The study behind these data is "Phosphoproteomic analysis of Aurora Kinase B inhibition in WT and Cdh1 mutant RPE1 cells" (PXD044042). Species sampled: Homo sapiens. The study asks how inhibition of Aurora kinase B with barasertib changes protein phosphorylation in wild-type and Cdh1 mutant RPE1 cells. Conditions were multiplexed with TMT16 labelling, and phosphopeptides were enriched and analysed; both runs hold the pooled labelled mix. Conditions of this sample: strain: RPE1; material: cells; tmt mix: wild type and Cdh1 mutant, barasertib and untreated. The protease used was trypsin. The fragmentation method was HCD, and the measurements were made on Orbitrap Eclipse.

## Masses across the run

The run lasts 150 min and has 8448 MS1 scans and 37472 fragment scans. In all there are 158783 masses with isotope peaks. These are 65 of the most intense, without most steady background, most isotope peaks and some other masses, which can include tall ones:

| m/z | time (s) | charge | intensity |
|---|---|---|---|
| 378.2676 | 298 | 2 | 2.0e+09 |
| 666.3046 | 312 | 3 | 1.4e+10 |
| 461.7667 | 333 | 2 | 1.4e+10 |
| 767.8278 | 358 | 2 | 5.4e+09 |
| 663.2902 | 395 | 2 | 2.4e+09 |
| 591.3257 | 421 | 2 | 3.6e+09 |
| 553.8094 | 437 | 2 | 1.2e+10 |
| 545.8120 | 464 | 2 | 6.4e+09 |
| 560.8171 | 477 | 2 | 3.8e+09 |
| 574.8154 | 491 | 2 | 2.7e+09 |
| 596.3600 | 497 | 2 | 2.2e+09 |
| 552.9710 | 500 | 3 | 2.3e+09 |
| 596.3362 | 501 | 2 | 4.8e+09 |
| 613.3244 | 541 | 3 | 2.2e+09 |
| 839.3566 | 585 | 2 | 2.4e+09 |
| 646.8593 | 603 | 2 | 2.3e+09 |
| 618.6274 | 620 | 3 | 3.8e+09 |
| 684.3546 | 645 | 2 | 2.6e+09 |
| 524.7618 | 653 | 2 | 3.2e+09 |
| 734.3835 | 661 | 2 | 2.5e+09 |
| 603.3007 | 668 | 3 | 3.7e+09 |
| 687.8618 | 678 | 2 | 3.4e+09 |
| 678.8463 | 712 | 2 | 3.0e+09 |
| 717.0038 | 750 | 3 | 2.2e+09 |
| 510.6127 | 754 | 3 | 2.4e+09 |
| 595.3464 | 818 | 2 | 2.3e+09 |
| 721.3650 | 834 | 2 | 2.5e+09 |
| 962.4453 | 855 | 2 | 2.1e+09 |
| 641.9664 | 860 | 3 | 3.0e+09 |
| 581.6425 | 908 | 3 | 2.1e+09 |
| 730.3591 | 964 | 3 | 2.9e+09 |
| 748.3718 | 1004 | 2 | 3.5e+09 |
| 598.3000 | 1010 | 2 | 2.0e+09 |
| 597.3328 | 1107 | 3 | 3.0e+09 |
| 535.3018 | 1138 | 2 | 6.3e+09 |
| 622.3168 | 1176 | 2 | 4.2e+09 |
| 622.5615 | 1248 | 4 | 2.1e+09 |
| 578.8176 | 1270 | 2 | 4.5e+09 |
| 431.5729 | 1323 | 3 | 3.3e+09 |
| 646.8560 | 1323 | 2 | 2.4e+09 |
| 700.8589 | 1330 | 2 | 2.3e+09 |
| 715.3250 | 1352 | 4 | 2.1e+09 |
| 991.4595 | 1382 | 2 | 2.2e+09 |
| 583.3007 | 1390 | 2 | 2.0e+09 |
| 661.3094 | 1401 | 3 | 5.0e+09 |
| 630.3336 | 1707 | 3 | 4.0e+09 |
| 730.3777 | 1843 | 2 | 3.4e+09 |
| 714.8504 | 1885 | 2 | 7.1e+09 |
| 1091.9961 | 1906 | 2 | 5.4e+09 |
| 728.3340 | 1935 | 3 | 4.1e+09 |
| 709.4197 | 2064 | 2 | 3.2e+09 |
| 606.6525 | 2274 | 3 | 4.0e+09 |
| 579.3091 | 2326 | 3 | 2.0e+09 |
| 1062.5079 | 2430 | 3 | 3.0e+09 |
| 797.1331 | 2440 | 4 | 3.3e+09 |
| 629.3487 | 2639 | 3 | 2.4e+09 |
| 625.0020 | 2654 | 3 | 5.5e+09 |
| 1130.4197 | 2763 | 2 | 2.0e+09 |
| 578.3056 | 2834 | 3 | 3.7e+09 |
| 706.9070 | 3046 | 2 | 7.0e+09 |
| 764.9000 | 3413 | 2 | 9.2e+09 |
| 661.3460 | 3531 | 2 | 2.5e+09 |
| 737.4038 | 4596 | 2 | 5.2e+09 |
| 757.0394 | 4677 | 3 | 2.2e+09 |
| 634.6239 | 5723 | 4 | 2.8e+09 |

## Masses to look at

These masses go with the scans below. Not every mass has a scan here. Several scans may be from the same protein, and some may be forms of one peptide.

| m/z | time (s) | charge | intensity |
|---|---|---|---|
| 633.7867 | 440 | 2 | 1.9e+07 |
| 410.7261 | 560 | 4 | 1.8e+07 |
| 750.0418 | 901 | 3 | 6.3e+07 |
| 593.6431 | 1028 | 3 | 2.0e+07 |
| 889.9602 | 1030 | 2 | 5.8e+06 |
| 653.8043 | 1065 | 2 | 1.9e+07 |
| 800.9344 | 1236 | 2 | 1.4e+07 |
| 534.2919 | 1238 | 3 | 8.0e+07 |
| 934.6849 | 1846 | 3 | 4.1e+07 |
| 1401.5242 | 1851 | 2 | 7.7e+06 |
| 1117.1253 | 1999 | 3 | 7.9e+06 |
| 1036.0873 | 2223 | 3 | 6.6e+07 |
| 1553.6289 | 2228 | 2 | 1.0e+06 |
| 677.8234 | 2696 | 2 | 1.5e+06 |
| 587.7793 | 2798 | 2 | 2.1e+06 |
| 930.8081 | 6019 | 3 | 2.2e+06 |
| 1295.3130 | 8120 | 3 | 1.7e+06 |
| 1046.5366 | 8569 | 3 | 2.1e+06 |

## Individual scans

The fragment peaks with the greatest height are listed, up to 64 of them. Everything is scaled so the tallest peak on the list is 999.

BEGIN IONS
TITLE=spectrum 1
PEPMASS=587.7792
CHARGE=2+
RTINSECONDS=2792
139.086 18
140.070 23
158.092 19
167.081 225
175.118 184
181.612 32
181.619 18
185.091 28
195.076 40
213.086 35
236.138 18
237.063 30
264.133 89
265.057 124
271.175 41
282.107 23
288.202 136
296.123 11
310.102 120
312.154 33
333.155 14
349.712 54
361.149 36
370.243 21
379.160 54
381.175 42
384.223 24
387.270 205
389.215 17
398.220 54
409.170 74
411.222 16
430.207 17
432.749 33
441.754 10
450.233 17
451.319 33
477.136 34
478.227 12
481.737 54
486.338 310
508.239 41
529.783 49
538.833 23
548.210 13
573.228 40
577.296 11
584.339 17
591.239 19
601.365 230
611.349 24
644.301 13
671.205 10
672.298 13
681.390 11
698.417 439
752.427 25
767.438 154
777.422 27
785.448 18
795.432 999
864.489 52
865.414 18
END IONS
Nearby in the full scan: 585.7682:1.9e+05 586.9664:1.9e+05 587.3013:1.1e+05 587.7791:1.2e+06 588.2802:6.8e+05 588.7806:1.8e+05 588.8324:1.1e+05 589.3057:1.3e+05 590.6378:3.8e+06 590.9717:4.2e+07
Matched peaks: none
Top hit: unknown

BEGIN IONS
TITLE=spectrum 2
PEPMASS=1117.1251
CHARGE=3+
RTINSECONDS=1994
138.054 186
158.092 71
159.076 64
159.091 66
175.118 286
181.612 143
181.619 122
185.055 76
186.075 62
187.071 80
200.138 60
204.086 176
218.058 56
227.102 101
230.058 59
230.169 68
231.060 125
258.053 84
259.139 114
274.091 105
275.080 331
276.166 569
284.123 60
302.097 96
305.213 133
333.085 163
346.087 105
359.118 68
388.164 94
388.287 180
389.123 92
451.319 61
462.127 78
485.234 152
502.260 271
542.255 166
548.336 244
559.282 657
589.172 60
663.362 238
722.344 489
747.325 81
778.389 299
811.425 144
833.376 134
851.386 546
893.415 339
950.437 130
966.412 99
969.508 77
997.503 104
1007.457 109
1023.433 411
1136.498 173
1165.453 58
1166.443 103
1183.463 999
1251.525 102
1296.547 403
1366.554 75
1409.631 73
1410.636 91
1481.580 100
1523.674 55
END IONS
Matched peaks:
- 175.118: y(1)+ +R
- 276.166: y(2)+ +T
- 502.260: y(4)+ +PE
- 559.282: y(5)+ +G
- 722.344: y(6)+ +Y
- 851.386: y(7)+ +E
- 966.412: y(8)+ +D
- 1023.433: y(9)+ +G
- 1183.463: y(10)+ +C[Carbamidomethyl]
- 1296.547: y(11)+ +I
- 1409.631: y(12)+ +L
- 1523.674: y(13)+ +N
- 548.336: b(2)+ +DK[TMTpro]
- 663.362: b(3)+ +D
- 778.389: b(4)+ +D
- 893.415: b(5)+ +D
- 950.437: b(6)+ +G
- 1007.457: b(7)+ +G
- 1136.498: b(8)+ +E
- 1251.525: b(9)+ +D
- 1366.554: b(10)+ +D
- 1481.580: b(11)+ +D
- 158.092: y(1)-NH3+
- 259.139: y(2)-NH3+
- 485.234: y(4)-NH3+
- 542.255: y(5)-NH3+
- 833.376: y(7)-H2O+
- 1165.453: y(10)-H2O+
- 1166.443: y(10)-NH3+
- 159.076: internal-GE-CO
- 187.071: internal-GE
- 218.058: internal-C[Carbamidomethyl]G
- 227.102: internal-PE
- 231.060: internal-DD
- 275.080: internal-NC[Carbamidomethyl]
- 284.123: internal-GPE
- 302.097: internal-GED
- 333.085: internal-C[Carbamidomethyl]GD
- 346.087: internal-DDD
- 359.118: internal-DGGE
- 388.164: internal-C[Carbamidomethyl]NL
- 389.123: internal-NC[Carbamidomethyl]N
- 462.127: internal-C[Carbamidomethyl]GDE
- 305.213: intact tag
- 1410.636: y(12)+ isotope
Top hit: DK[TMTpro]DDDGGEDDDANC[Carbamidomethyl]NLIC[Carbamidomethyl]GDEYGPETR
Certainty: near certain

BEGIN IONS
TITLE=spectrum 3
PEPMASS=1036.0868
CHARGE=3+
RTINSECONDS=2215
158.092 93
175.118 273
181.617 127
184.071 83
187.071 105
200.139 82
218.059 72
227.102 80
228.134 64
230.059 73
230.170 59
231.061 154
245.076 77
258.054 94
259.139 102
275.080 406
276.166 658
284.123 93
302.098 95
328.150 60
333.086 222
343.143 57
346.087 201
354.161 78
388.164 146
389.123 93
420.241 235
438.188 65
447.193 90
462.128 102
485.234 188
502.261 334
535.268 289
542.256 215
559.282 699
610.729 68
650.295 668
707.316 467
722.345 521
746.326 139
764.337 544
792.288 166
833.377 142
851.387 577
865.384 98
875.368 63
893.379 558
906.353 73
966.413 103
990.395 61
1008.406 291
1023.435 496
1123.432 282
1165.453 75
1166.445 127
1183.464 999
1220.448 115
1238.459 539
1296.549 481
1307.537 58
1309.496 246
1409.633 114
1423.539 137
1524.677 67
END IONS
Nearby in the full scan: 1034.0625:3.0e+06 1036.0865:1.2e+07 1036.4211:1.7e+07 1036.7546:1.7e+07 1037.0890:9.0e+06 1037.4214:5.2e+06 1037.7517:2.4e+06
Compared with scan 2, this peptide measures about 243.11 Da lighter. The peaks in common include that scan's y(5)+, y(6)+, y(7)+, y(8)+, y(9)+, y(10)+, y(11)+ and y(12)+. Moved by the same mass: that scan's b(3)+ to 420.241 (b(1)+ here), b(4)+ to 535.268 (b(2)+ here), b(5)+ to 650.295 (b(3)+ here), b(6)+ to 707.316 (b(4)+ here), b(7)+ to 764.337 (b(5)+ here).
Matched peaks:
- 175.118: y(1)+ +R
- 276.166: y(2)+ +T
- 502.261: y(4)+ +PE
- 559.282: y(5)+ +G
- 722.345: y(6)+ +Y
- 851.387: y(7)+ +E
- 966.413: y(8)+ +D
- 1023.435: y(9)+ +G
- 1183.464: y(10)+ +C[Carbamidomethyl]
- 1296.549: y(11)+ +I
- 1409.633: y(12)+ +L
- 420.241: b(1)+ +[TMTpro]-D
- 535.268: b(2)+ +D
- 650.295: b(3)+ +D
- 707.316: b(4)+ +G
- 764.337: b(5)+ +G
- 893.379: b(6)+ +E
- 1008.406: b(7)+ +D
- 1123.432: b(8)+ +D
- 1238.459: b(9)+ +D
- 1309.496: b(10)+ +A
- 1423.539: b(11)+ +N
- 158.092: y(1)-NH3+
- 259.139: y(2)-NH3+
- 485.234: y(4)-NH3+
- 542.256: y(5)-NH3+
- 833.377: y(7)-H2O+
- 1165.453: y(10)-H2O+
- 1166.445: y(10)-NH3+
- 746.326: b(5)-H2O+
- 875.368: b(6)-H2O+
- 990.395: b(7)-H2O+
- 1220.448: b(9)-H2O+
- 865.384: a(6)+
- 187.071: internal-GE
- 200.139: internal-NL-CO
- 218.059: internal-C[Carbamidomethyl]G
- 227.102: internal-PE
- 228.134: internal-NL
- 231.061: internal-DD
- 245.076: internal-ED
- 275.080: internal-NC[Carbamidomethyl]
- 284.123: internal-GPE
- 302.098: internal-GED
- 328.150: internal-PET
- 333.086: internal-C[Carbamidomethyl]GD
- 346.087: internal-DDD
- 388.164: internal-C[Carbamidomethyl]NL
- 389.123: internal-NC[Carbamidomethyl]N
- 462.128: internal-C[Carbamidomethyl]GDE
Top hit: [TMTpro]-DDDGGEDDDANC[Carbamidomethyl]NLIC[Carbamidomethyl]GDEYGPETR
Certainty: near certain

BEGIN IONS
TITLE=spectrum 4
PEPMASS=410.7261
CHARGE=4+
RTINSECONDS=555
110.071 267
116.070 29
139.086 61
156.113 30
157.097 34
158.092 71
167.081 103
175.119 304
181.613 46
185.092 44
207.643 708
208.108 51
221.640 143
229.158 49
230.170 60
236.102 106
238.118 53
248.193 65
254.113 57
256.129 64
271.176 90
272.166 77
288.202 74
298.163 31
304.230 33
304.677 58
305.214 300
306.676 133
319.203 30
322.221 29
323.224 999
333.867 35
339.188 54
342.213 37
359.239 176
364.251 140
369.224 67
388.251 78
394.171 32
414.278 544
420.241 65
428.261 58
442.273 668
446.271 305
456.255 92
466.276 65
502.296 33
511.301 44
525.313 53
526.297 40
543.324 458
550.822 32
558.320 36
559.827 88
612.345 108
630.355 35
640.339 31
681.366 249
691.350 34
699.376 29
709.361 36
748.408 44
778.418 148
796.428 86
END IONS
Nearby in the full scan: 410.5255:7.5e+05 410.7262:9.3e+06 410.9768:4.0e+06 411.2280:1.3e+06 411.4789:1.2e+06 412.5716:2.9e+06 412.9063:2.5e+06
Matched peaks: none
Top hit: unassigned

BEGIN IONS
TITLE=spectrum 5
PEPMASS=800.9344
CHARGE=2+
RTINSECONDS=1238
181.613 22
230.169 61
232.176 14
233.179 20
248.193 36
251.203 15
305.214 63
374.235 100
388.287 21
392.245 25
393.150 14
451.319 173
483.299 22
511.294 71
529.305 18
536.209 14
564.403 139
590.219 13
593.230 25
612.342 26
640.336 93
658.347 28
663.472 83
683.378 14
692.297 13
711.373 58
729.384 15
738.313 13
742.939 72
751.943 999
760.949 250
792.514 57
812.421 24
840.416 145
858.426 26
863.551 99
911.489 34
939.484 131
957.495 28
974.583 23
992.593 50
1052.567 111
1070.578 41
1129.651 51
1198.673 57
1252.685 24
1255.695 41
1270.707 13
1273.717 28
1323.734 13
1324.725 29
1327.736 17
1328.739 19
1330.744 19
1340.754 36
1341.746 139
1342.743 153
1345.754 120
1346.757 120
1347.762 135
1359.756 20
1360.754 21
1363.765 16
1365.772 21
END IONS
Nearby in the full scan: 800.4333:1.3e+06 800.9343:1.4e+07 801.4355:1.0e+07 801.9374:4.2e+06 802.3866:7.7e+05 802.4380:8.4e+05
Matched peaks:
- 451.319: y(1)+ +K[TMTpro]
- 564.403: y(2)+ +L
- 663.472: y(3)+ +V
- 792.514: y(4)+ +E
- 863.551: y(5)+ +A
- 992.593: y(6)+ +E
- 1129.651: y(7)+ +H
- 738.313: b(3)+ +[TMTpro]-S[Phospho]HE
- 974.583: y(6)-H2O+
- 511.294: b(2)-H3PO4+
- 640.336: b(3)-H3PO4+
- 711.373: b(4)-H3PO4+
- 840.416: b(5)-H3PO4+
- 939.484: b(6)-H3PO4+
- 1052.567: b(7)-H3PO4+
- 751.943: parent-H3PO4++
- 305.214: intact tag
Top hit: [TMTpro]-S[Phospho]HEAEVLK[TMTpro]
Certainty: near certain

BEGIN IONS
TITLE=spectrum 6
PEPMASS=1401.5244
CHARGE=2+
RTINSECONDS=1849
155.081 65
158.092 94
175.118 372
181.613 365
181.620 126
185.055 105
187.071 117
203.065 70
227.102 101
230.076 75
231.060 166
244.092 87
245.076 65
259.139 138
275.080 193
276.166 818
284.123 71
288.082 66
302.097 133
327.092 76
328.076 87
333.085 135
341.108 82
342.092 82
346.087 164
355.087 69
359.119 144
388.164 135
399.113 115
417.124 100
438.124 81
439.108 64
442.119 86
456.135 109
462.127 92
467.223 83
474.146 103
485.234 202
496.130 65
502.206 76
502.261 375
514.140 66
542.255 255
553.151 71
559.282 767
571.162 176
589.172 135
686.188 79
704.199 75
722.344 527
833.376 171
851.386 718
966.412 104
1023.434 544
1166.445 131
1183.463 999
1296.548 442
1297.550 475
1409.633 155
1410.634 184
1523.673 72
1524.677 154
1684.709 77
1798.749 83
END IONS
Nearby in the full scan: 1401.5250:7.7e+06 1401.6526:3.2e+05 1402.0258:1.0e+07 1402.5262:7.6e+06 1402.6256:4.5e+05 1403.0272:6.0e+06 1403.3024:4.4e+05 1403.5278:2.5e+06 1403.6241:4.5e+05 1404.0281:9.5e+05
Compared with scan 3, the neutral mass is about 304.20 Da lighter. Recurring here: scan 3's y(5)+, y(6)+, y(7)+, y(8)+, y(9)+, y(10)+, y(11)+ and y(12)+. Shifted by that mass: that scan's b(2)+ to 231.060, b(3)+ to 346.087, b(6)+ to 589.172, b(7)+ to 704.199.
Matched peaks:
- 175.118: y(1)+ +R
- 276.166: y(2)+ +T
- 502.261: y(4)+ +PE
- 559.282: y(5)+ +G
- 722.344: y(6)+ +Y
- 851.386: y(7)+ +E
- 966.412: y(8)+ +D
- 1023.434: y(9)+ +G
- 1183.463: y(10)+ +C[Carbamidomethyl]
- 1296.548: y(11)+ +I
- 1409.633: y(12)+ +L
- 1523.673: y(13)+ +N
- 231.060: b(2)+ +DD
- 346.087: b(3)+ +D
- 589.172: b(6)+ +GGE
- 704.199: b(7)+ +D
- 158.092: y(1)-NH3+
- 259.139: y(2)-NH3+
- 485.234: y(4)-NH3+
- 542.255: y(5)-NH3+
- 833.376: y(7)-H2O+
- 1166.445: y(10)-NH3+
- 328.076: b(3)-H2O+
- 442.119: b(5)-H2O+
- 571.162: b(6)-H2O+
- 686.188: b(7)-H2O+
- 203.065: a(2)+
- 155.081: internal-GP
- 187.071: internal-GE
- 227.102: internal-PE
- 230.076: internal-DGG
- 244.092: internal-GGE
- 245.076: internal-ED
- 275.080: internal-NC[Carbamidomethyl]
- 284.123: internal-GPE
- 288.082: internal-DDG
- 302.097: internal-GED
- 333.085: internal-C[Carbamidomethyl]GD
- 359.119: internal-DGGE
- 388.164: internal-C[Carbamidomethyl]NL
- 417.124: internal-GEDD
- 462.127: internal-C[Carbamidomethyl]GDE
- 502.206: internal-NC[Carbamidomethyl]NL
- 1297.550: y(11)+ isotope
- 1410.634: y(12)+ isotope
Top hit: DDDGGEDDDANC[Carbamidomethyl]NLIC[Carbamidomethyl]GDEYGPETR
Certainty: near certain

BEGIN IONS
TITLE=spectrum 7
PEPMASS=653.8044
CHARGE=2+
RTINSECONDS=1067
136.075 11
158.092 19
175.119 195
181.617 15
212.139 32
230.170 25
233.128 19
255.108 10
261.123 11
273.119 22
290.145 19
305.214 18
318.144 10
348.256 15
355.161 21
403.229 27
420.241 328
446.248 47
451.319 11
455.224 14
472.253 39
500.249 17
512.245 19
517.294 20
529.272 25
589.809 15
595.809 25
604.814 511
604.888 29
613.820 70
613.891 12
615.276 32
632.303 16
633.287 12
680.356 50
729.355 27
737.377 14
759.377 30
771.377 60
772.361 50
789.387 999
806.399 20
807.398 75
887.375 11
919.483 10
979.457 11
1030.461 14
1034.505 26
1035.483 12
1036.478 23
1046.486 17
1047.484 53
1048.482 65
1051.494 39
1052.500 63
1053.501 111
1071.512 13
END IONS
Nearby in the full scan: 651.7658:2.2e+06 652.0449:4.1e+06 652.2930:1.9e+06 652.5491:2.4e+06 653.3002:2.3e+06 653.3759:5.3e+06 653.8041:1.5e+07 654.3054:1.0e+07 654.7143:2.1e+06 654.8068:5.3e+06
Matched peaks:
- 175.119: y(1)+ +R
- 290.145: y(2)+ +D
- 403.229: y(3)+ +L
- 420.241: b(1)+ +[TMTpro]-D
- 517.294: b(2)+ +P
- 680.356: b(3)+ +Y
- 737.377: b(4)+ +G
- 158.092: y(1)-NH3+
- 273.119: y(2)-NH3+
- 472.253: y(4)-H3PO4+
- 529.272: y(5)-H3PO4+
- 789.387: y(7)-H3PO4+
- 806.399: b(5)-H3PO4+
- 919.483: b(6)-H3PO4+
- 1034.505: b(7)-H3PO4+
- 604.814: parent-H3PO4++
- 233.128: internal-PY-CO
- 261.123: internal-PY
- 318.144: internal-PYG
- 136.075: Imm-Y
- 305.214: intact tag
Top hit: [TMTpro]-DPYGS[Phospho]LDR
Certainty: near certain

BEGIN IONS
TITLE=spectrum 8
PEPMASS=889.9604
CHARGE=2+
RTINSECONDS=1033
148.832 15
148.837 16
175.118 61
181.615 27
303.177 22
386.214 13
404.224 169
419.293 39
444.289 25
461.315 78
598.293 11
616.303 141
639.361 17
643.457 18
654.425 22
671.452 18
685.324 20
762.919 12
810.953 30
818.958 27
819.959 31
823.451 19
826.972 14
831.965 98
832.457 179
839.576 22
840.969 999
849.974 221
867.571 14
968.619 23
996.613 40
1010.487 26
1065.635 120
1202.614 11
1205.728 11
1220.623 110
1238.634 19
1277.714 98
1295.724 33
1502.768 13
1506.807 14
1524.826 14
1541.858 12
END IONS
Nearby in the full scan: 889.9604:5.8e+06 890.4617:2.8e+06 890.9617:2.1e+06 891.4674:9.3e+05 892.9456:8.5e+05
Matched peaks:
- 175.118: y(1)+ +R
- 303.177: y(2)+ +Q
- 404.224: y(3)+ +T
- 616.303: y(5)+ +PD
- 461.315: b(1)+ +[TMTpro]-R
- 671.452: b(3)+ +PL
- 867.571: b(5)+ +PV
- 996.613: b(6)+ +E
- 386.214: y(3)-H2O+
- 598.293: y(5)-H2O+
- 685.324: y(6)-H3PO4+
- 1010.487: y(9)-H3PO4+
- 1220.623: y(11)-H3PO4+
- 654.425: b(3)-NH3+
- 1065.635: b(7)-H3PO4+
- 1277.714: b(9)-H3PO4+
- 639.361: b(9)-H3PO4++
- 1506.807: b(11)-H3PO4+
- 643.457: a(3)+
- 839.576: a(5)+
- 968.619: a(6)+
- 840.969: parent-H3PO4++
Top hit: [TMTpro]-RPLPVES[Phospho]PDTQR
Certainty: near certain

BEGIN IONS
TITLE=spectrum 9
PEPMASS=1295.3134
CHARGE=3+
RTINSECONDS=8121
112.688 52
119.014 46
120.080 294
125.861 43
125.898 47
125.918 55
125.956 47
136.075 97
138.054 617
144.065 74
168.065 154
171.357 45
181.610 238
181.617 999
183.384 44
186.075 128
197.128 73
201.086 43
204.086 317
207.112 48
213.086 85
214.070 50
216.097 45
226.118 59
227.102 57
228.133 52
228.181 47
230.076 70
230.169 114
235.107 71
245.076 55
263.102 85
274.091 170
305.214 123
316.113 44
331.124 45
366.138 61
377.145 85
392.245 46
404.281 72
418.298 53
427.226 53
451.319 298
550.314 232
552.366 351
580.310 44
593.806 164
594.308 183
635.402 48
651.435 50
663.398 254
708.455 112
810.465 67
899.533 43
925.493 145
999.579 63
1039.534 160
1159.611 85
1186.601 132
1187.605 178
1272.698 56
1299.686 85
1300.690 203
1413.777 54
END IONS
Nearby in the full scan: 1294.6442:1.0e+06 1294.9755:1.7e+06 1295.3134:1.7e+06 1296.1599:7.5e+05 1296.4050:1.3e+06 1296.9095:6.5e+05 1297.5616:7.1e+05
Matched peaks: none
Top hit: unassigned

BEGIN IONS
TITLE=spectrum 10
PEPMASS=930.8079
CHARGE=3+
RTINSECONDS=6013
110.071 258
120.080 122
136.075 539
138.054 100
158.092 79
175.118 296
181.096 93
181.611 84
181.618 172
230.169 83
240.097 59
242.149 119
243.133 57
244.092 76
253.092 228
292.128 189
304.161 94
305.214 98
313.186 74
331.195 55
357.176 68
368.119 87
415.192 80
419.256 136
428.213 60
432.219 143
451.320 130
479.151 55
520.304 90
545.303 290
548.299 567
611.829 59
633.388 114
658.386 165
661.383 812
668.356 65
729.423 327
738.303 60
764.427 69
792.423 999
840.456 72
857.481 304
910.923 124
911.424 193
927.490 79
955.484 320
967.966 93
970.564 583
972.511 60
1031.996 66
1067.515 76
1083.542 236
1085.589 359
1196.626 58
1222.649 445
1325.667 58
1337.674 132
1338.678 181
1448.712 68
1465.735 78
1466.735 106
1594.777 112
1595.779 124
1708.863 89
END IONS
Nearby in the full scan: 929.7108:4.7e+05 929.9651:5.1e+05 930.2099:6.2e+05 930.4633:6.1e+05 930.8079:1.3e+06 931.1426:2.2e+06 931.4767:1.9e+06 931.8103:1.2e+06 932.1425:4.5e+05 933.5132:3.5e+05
Matched peaks:
- 175.118: y(1)+ +R
- 304.161: y(2)+ +E
- 432.219: y(3)+ +Q
- 545.303: y(4)+ +L
- 658.386: y(5)+ +I
- 729.423: y(6)+ +A
- 857.481: y(7)+ +Q
- 970.564: y(8)+ +L
- 1085.589: y(9)+ +D
- 1222.649: y(10)+ +H
- 611.829: y(10)++
- 1337.674: y(11)+ +D
- 1465.735: y(12)+ +Q
- 1594.777: y(13)+ +E
- 419.256: b(1)+ +[TMTpro]-N
- 548.299: b(2)+ +E
- 661.383: b(3)+ +L
- 792.423: b(4)+ +M
- 955.484: b(5)+ +Y
- 1083.542: b(6)+ +Q
- 1196.626: b(7)+ +L
- 1325.667: b(8)+ +E
- 910.923: b(12)++
- 158.092: y(1)-NH3+
- 415.192: y(3)-NH3+
- 840.456: y(7)-NH3+
- 1448.712: y(12)-NH3+
- 520.304: a(2)+
- 633.388: a(3)+
- 764.427: a(4)+
- 927.490: a(5)+
- 242.149: internal-QL
- 243.133: internal-EL
- 244.092: internal-QD
- 253.092: internal-DH
- 292.128: internal-YQ
- 313.186: internal-LQA
- 357.176: internal-DLQ
- 368.119: internal-DHD
- 428.213: internal-DLQA
- 110.071: Imm-H
- 136.075: Imm-Y
- 305.214: intact tag
- 911.424: b(12)++ isotope
- 1338.678: y(11)+ isotope
- 1466.735: y(12)+ isotope
- 1595.779: y(13)+ isotope
Top hit: [TMTpro]-NELMYQLEQDHDLQAILQER
Certainty: near certain

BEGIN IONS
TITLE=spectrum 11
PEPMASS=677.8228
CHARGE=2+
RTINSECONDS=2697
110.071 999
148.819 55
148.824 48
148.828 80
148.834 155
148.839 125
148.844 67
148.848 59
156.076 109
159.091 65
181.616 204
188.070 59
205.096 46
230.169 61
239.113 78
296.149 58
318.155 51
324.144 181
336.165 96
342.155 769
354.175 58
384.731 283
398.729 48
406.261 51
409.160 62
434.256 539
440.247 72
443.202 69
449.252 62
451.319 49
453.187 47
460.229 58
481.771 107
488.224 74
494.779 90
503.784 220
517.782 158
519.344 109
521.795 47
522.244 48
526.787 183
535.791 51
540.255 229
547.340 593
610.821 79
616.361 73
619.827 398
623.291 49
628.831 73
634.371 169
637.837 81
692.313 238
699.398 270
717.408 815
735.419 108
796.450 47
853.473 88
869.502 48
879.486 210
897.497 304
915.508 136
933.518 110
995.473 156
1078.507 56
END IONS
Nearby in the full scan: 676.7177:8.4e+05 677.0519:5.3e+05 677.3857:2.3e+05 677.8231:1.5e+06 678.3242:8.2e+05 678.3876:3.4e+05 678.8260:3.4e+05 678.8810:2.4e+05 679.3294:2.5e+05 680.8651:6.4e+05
Matched peaks: none
Top hit: none found

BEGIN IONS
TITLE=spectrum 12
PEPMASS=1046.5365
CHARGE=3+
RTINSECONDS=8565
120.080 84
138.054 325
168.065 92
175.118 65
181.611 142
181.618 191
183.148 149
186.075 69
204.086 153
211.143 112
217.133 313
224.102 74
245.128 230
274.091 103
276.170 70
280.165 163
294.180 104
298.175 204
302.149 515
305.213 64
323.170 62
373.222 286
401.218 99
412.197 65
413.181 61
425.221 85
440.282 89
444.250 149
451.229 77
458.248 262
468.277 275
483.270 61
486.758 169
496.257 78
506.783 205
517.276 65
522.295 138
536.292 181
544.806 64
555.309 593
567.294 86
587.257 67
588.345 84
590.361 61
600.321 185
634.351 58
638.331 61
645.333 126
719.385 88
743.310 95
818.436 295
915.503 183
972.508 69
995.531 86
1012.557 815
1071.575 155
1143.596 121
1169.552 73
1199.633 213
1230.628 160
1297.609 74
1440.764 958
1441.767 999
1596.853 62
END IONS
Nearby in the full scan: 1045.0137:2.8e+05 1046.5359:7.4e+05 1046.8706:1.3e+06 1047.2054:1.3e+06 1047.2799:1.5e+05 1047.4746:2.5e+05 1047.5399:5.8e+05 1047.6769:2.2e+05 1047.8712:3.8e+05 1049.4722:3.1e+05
Matched peaks:
- 175.118: y(1)+ +R
- 588.345: y(6)+
- 719.385: y(7)+ +M
- 915.503: y(9)+ +PV
- 1012.557: y(10)+ +P
- 506.783: y(10)++
- 1143.596: y(11)+ +M
- 1230.628: y(12)+ +S
- 1440.764: y(14)+ +PL
- 1596.853: y(16)+ +GV
- 468.277: b(1)+ +[TMTpro]-Y
- 555.309: b(2)+ +S
- 1169.552: b(8)+
- 1297.609: b(9)+ +Q
- 401.218: y(8)-NH3++
- 995.531: y(10)-NH3+
- 634.351: b(3)-H2O+
- 818.436: b(5)-H3PO4+
- 972.508: b(7)-H3PO4+
- 1071.575: b(8)-H3PO4+
- 1199.633: b(9)-H3PO4+
- 440.282: a(1)+
- 183.148: internal-PL-CO
- 211.143: internal-PL
- 217.133: internal-PF-CO
- 245.128: internal-PF
- 280.165: internal-PLS-H2O
- 294.180: internal-PPV
- 298.175: internal-PLS
- 302.149: internal-PFG
- 413.181: internal-SMPP
- 425.221: internal-MPPV
- 496.257: internal-PPVMA
- 567.294: internal-PPVMAA
- 120.080: Imm-F
- 305.213: intact tag
- 1441.767: y(14)+ isotope
Top hit: [TMTpro]-YSPPS[Phospho]PGVQPFGVPLSMPPVMAAALSR
Certainty: near certain

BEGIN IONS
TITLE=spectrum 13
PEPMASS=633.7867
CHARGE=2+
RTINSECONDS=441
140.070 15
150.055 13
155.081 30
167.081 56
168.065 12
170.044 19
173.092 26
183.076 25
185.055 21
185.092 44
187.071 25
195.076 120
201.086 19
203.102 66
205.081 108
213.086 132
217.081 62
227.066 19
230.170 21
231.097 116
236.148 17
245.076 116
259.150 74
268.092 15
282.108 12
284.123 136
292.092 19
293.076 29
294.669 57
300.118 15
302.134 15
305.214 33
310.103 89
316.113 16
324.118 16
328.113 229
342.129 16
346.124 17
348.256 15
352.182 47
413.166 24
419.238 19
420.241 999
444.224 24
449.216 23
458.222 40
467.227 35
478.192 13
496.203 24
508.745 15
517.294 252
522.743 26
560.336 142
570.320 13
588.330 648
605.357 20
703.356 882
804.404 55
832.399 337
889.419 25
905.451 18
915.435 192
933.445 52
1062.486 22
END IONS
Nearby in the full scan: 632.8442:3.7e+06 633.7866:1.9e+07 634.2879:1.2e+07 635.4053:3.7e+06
Matched peaks:
- 205.081: y(2)+ +AD
- 420.241: b(1)+ +[TMTpro]-D
- 517.294: b(2)+ +P
- 588.330: b(3)+ +A
- 703.356: b(4)+ +D
- 832.399: b(5)+ +E
- 933.445: b(6)+ +T
- 1062.486: b(7)+ +E
- 187.071: y(2)-H2O+
- 316.113: y(3)-H2O+
- 570.320: b(3)-H2O+
- 915.435: b(6)-H2O+
- 560.336: a(3)+
- 804.404: a(5)+
- 905.451: a(6)+
- 173.092: internal-EA-CO
- 183.076: internal-EA-H2O
- 201.086: internal-EA
- 203.102: internal-ET-CO
- 213.086: internal-ET-H2O
- 217.081: internal-DE-CO
- 227.066: internal-DE-H2O
- 231.097: internal-ET
- 245.076: internal-DE
- 284.123: internal-PAD
- 302.134: internal-TEA
- 328.113: internal-DET-H2O
- 346.124: internal-DET
- 413.166: internal-PADE
- 305.214: intact tag
Top hit: [TMTpro]-DPADETEAD
Certainty: near certain

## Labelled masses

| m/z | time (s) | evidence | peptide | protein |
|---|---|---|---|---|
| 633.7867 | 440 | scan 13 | [TMTpro]-DPADETEAD | STMN1 |
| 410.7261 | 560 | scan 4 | unknown | - |
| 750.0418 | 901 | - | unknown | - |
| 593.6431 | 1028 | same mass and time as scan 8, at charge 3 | [TMTpro]-RPLPVES[Phospho]PDTQR | KLF3 |
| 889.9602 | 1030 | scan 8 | [TMTpro]-RPLPVES[Phospho]PDTQR | KLF3 |
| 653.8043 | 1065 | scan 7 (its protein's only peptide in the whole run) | [TMTpro]-DPYGS[Phospho]LDR | MARVELD2 (rests on one peptide) |
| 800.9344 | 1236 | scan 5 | [TMTpro]-S[Phospho]HEAEVLK[TMTpro] | STMN1 |
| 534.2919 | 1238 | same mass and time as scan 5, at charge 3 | [TMTpro]-S[Phospho]HEAEVLK[TMTpro] | STMN1 |
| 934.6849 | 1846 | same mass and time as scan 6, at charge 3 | DDDGGEDDDANC[Carbamidomethyl]NLIC[Carbamidomethyl]GDEYGPETR | DHX9 |
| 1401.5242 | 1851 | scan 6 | DDDGGEDDDANC[Carbamidomethyl]NLIC[Carbamidomethyl]GDEYGPETR | DHX9 |
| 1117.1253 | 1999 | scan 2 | DK[TMTpro]DDDGGEDDDANC[Carbamidomethyl]NLIC[Carbamidomethyl]GDEYGPETR | DHX9 |
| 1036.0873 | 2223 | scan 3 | [TMTpro]-DDDGGEDDDANC[Carbamidomethyl]NLIC[Carbamidomethyl]GDEYGPETR | DHX9 |
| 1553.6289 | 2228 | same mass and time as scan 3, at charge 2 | [TMTpro]-DDDGGEDDDANC[Carbamidomethyl]NLIC[Carbamidomethyl]GDEYGPETR | DHX9 |
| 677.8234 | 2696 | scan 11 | unknown | - |
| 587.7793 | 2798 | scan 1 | unknown | - |
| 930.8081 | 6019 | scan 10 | [TMTpro]-NELMYQLEQDHDLQAILQER | DHX9 |
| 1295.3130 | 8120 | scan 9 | unknown | - |
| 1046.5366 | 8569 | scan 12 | [TMTpro]-YSPPS[Phospho]PGVQPFGVPLSMPPVMAAALSR | KLF3 |

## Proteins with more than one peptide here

- Scans 2, 3, 6 and 10: 3 peptides of ATP-dependent RNA helicase A (DHX9, Q08211). These scans cover residues 366-385 and 595-621 of its 1270 residues.
- Scans 5 and 13: 2 peptides of Stathmin (STMN1, P16949). These scans cover residues 63-70 and 141-149 of its 149 residues.
- Scans 8 and 12: 2 peptides of Krueppel-like factor 3 (KLF3, P57682). These scans cover residues 107-133 and 244-255 of its 345 residues.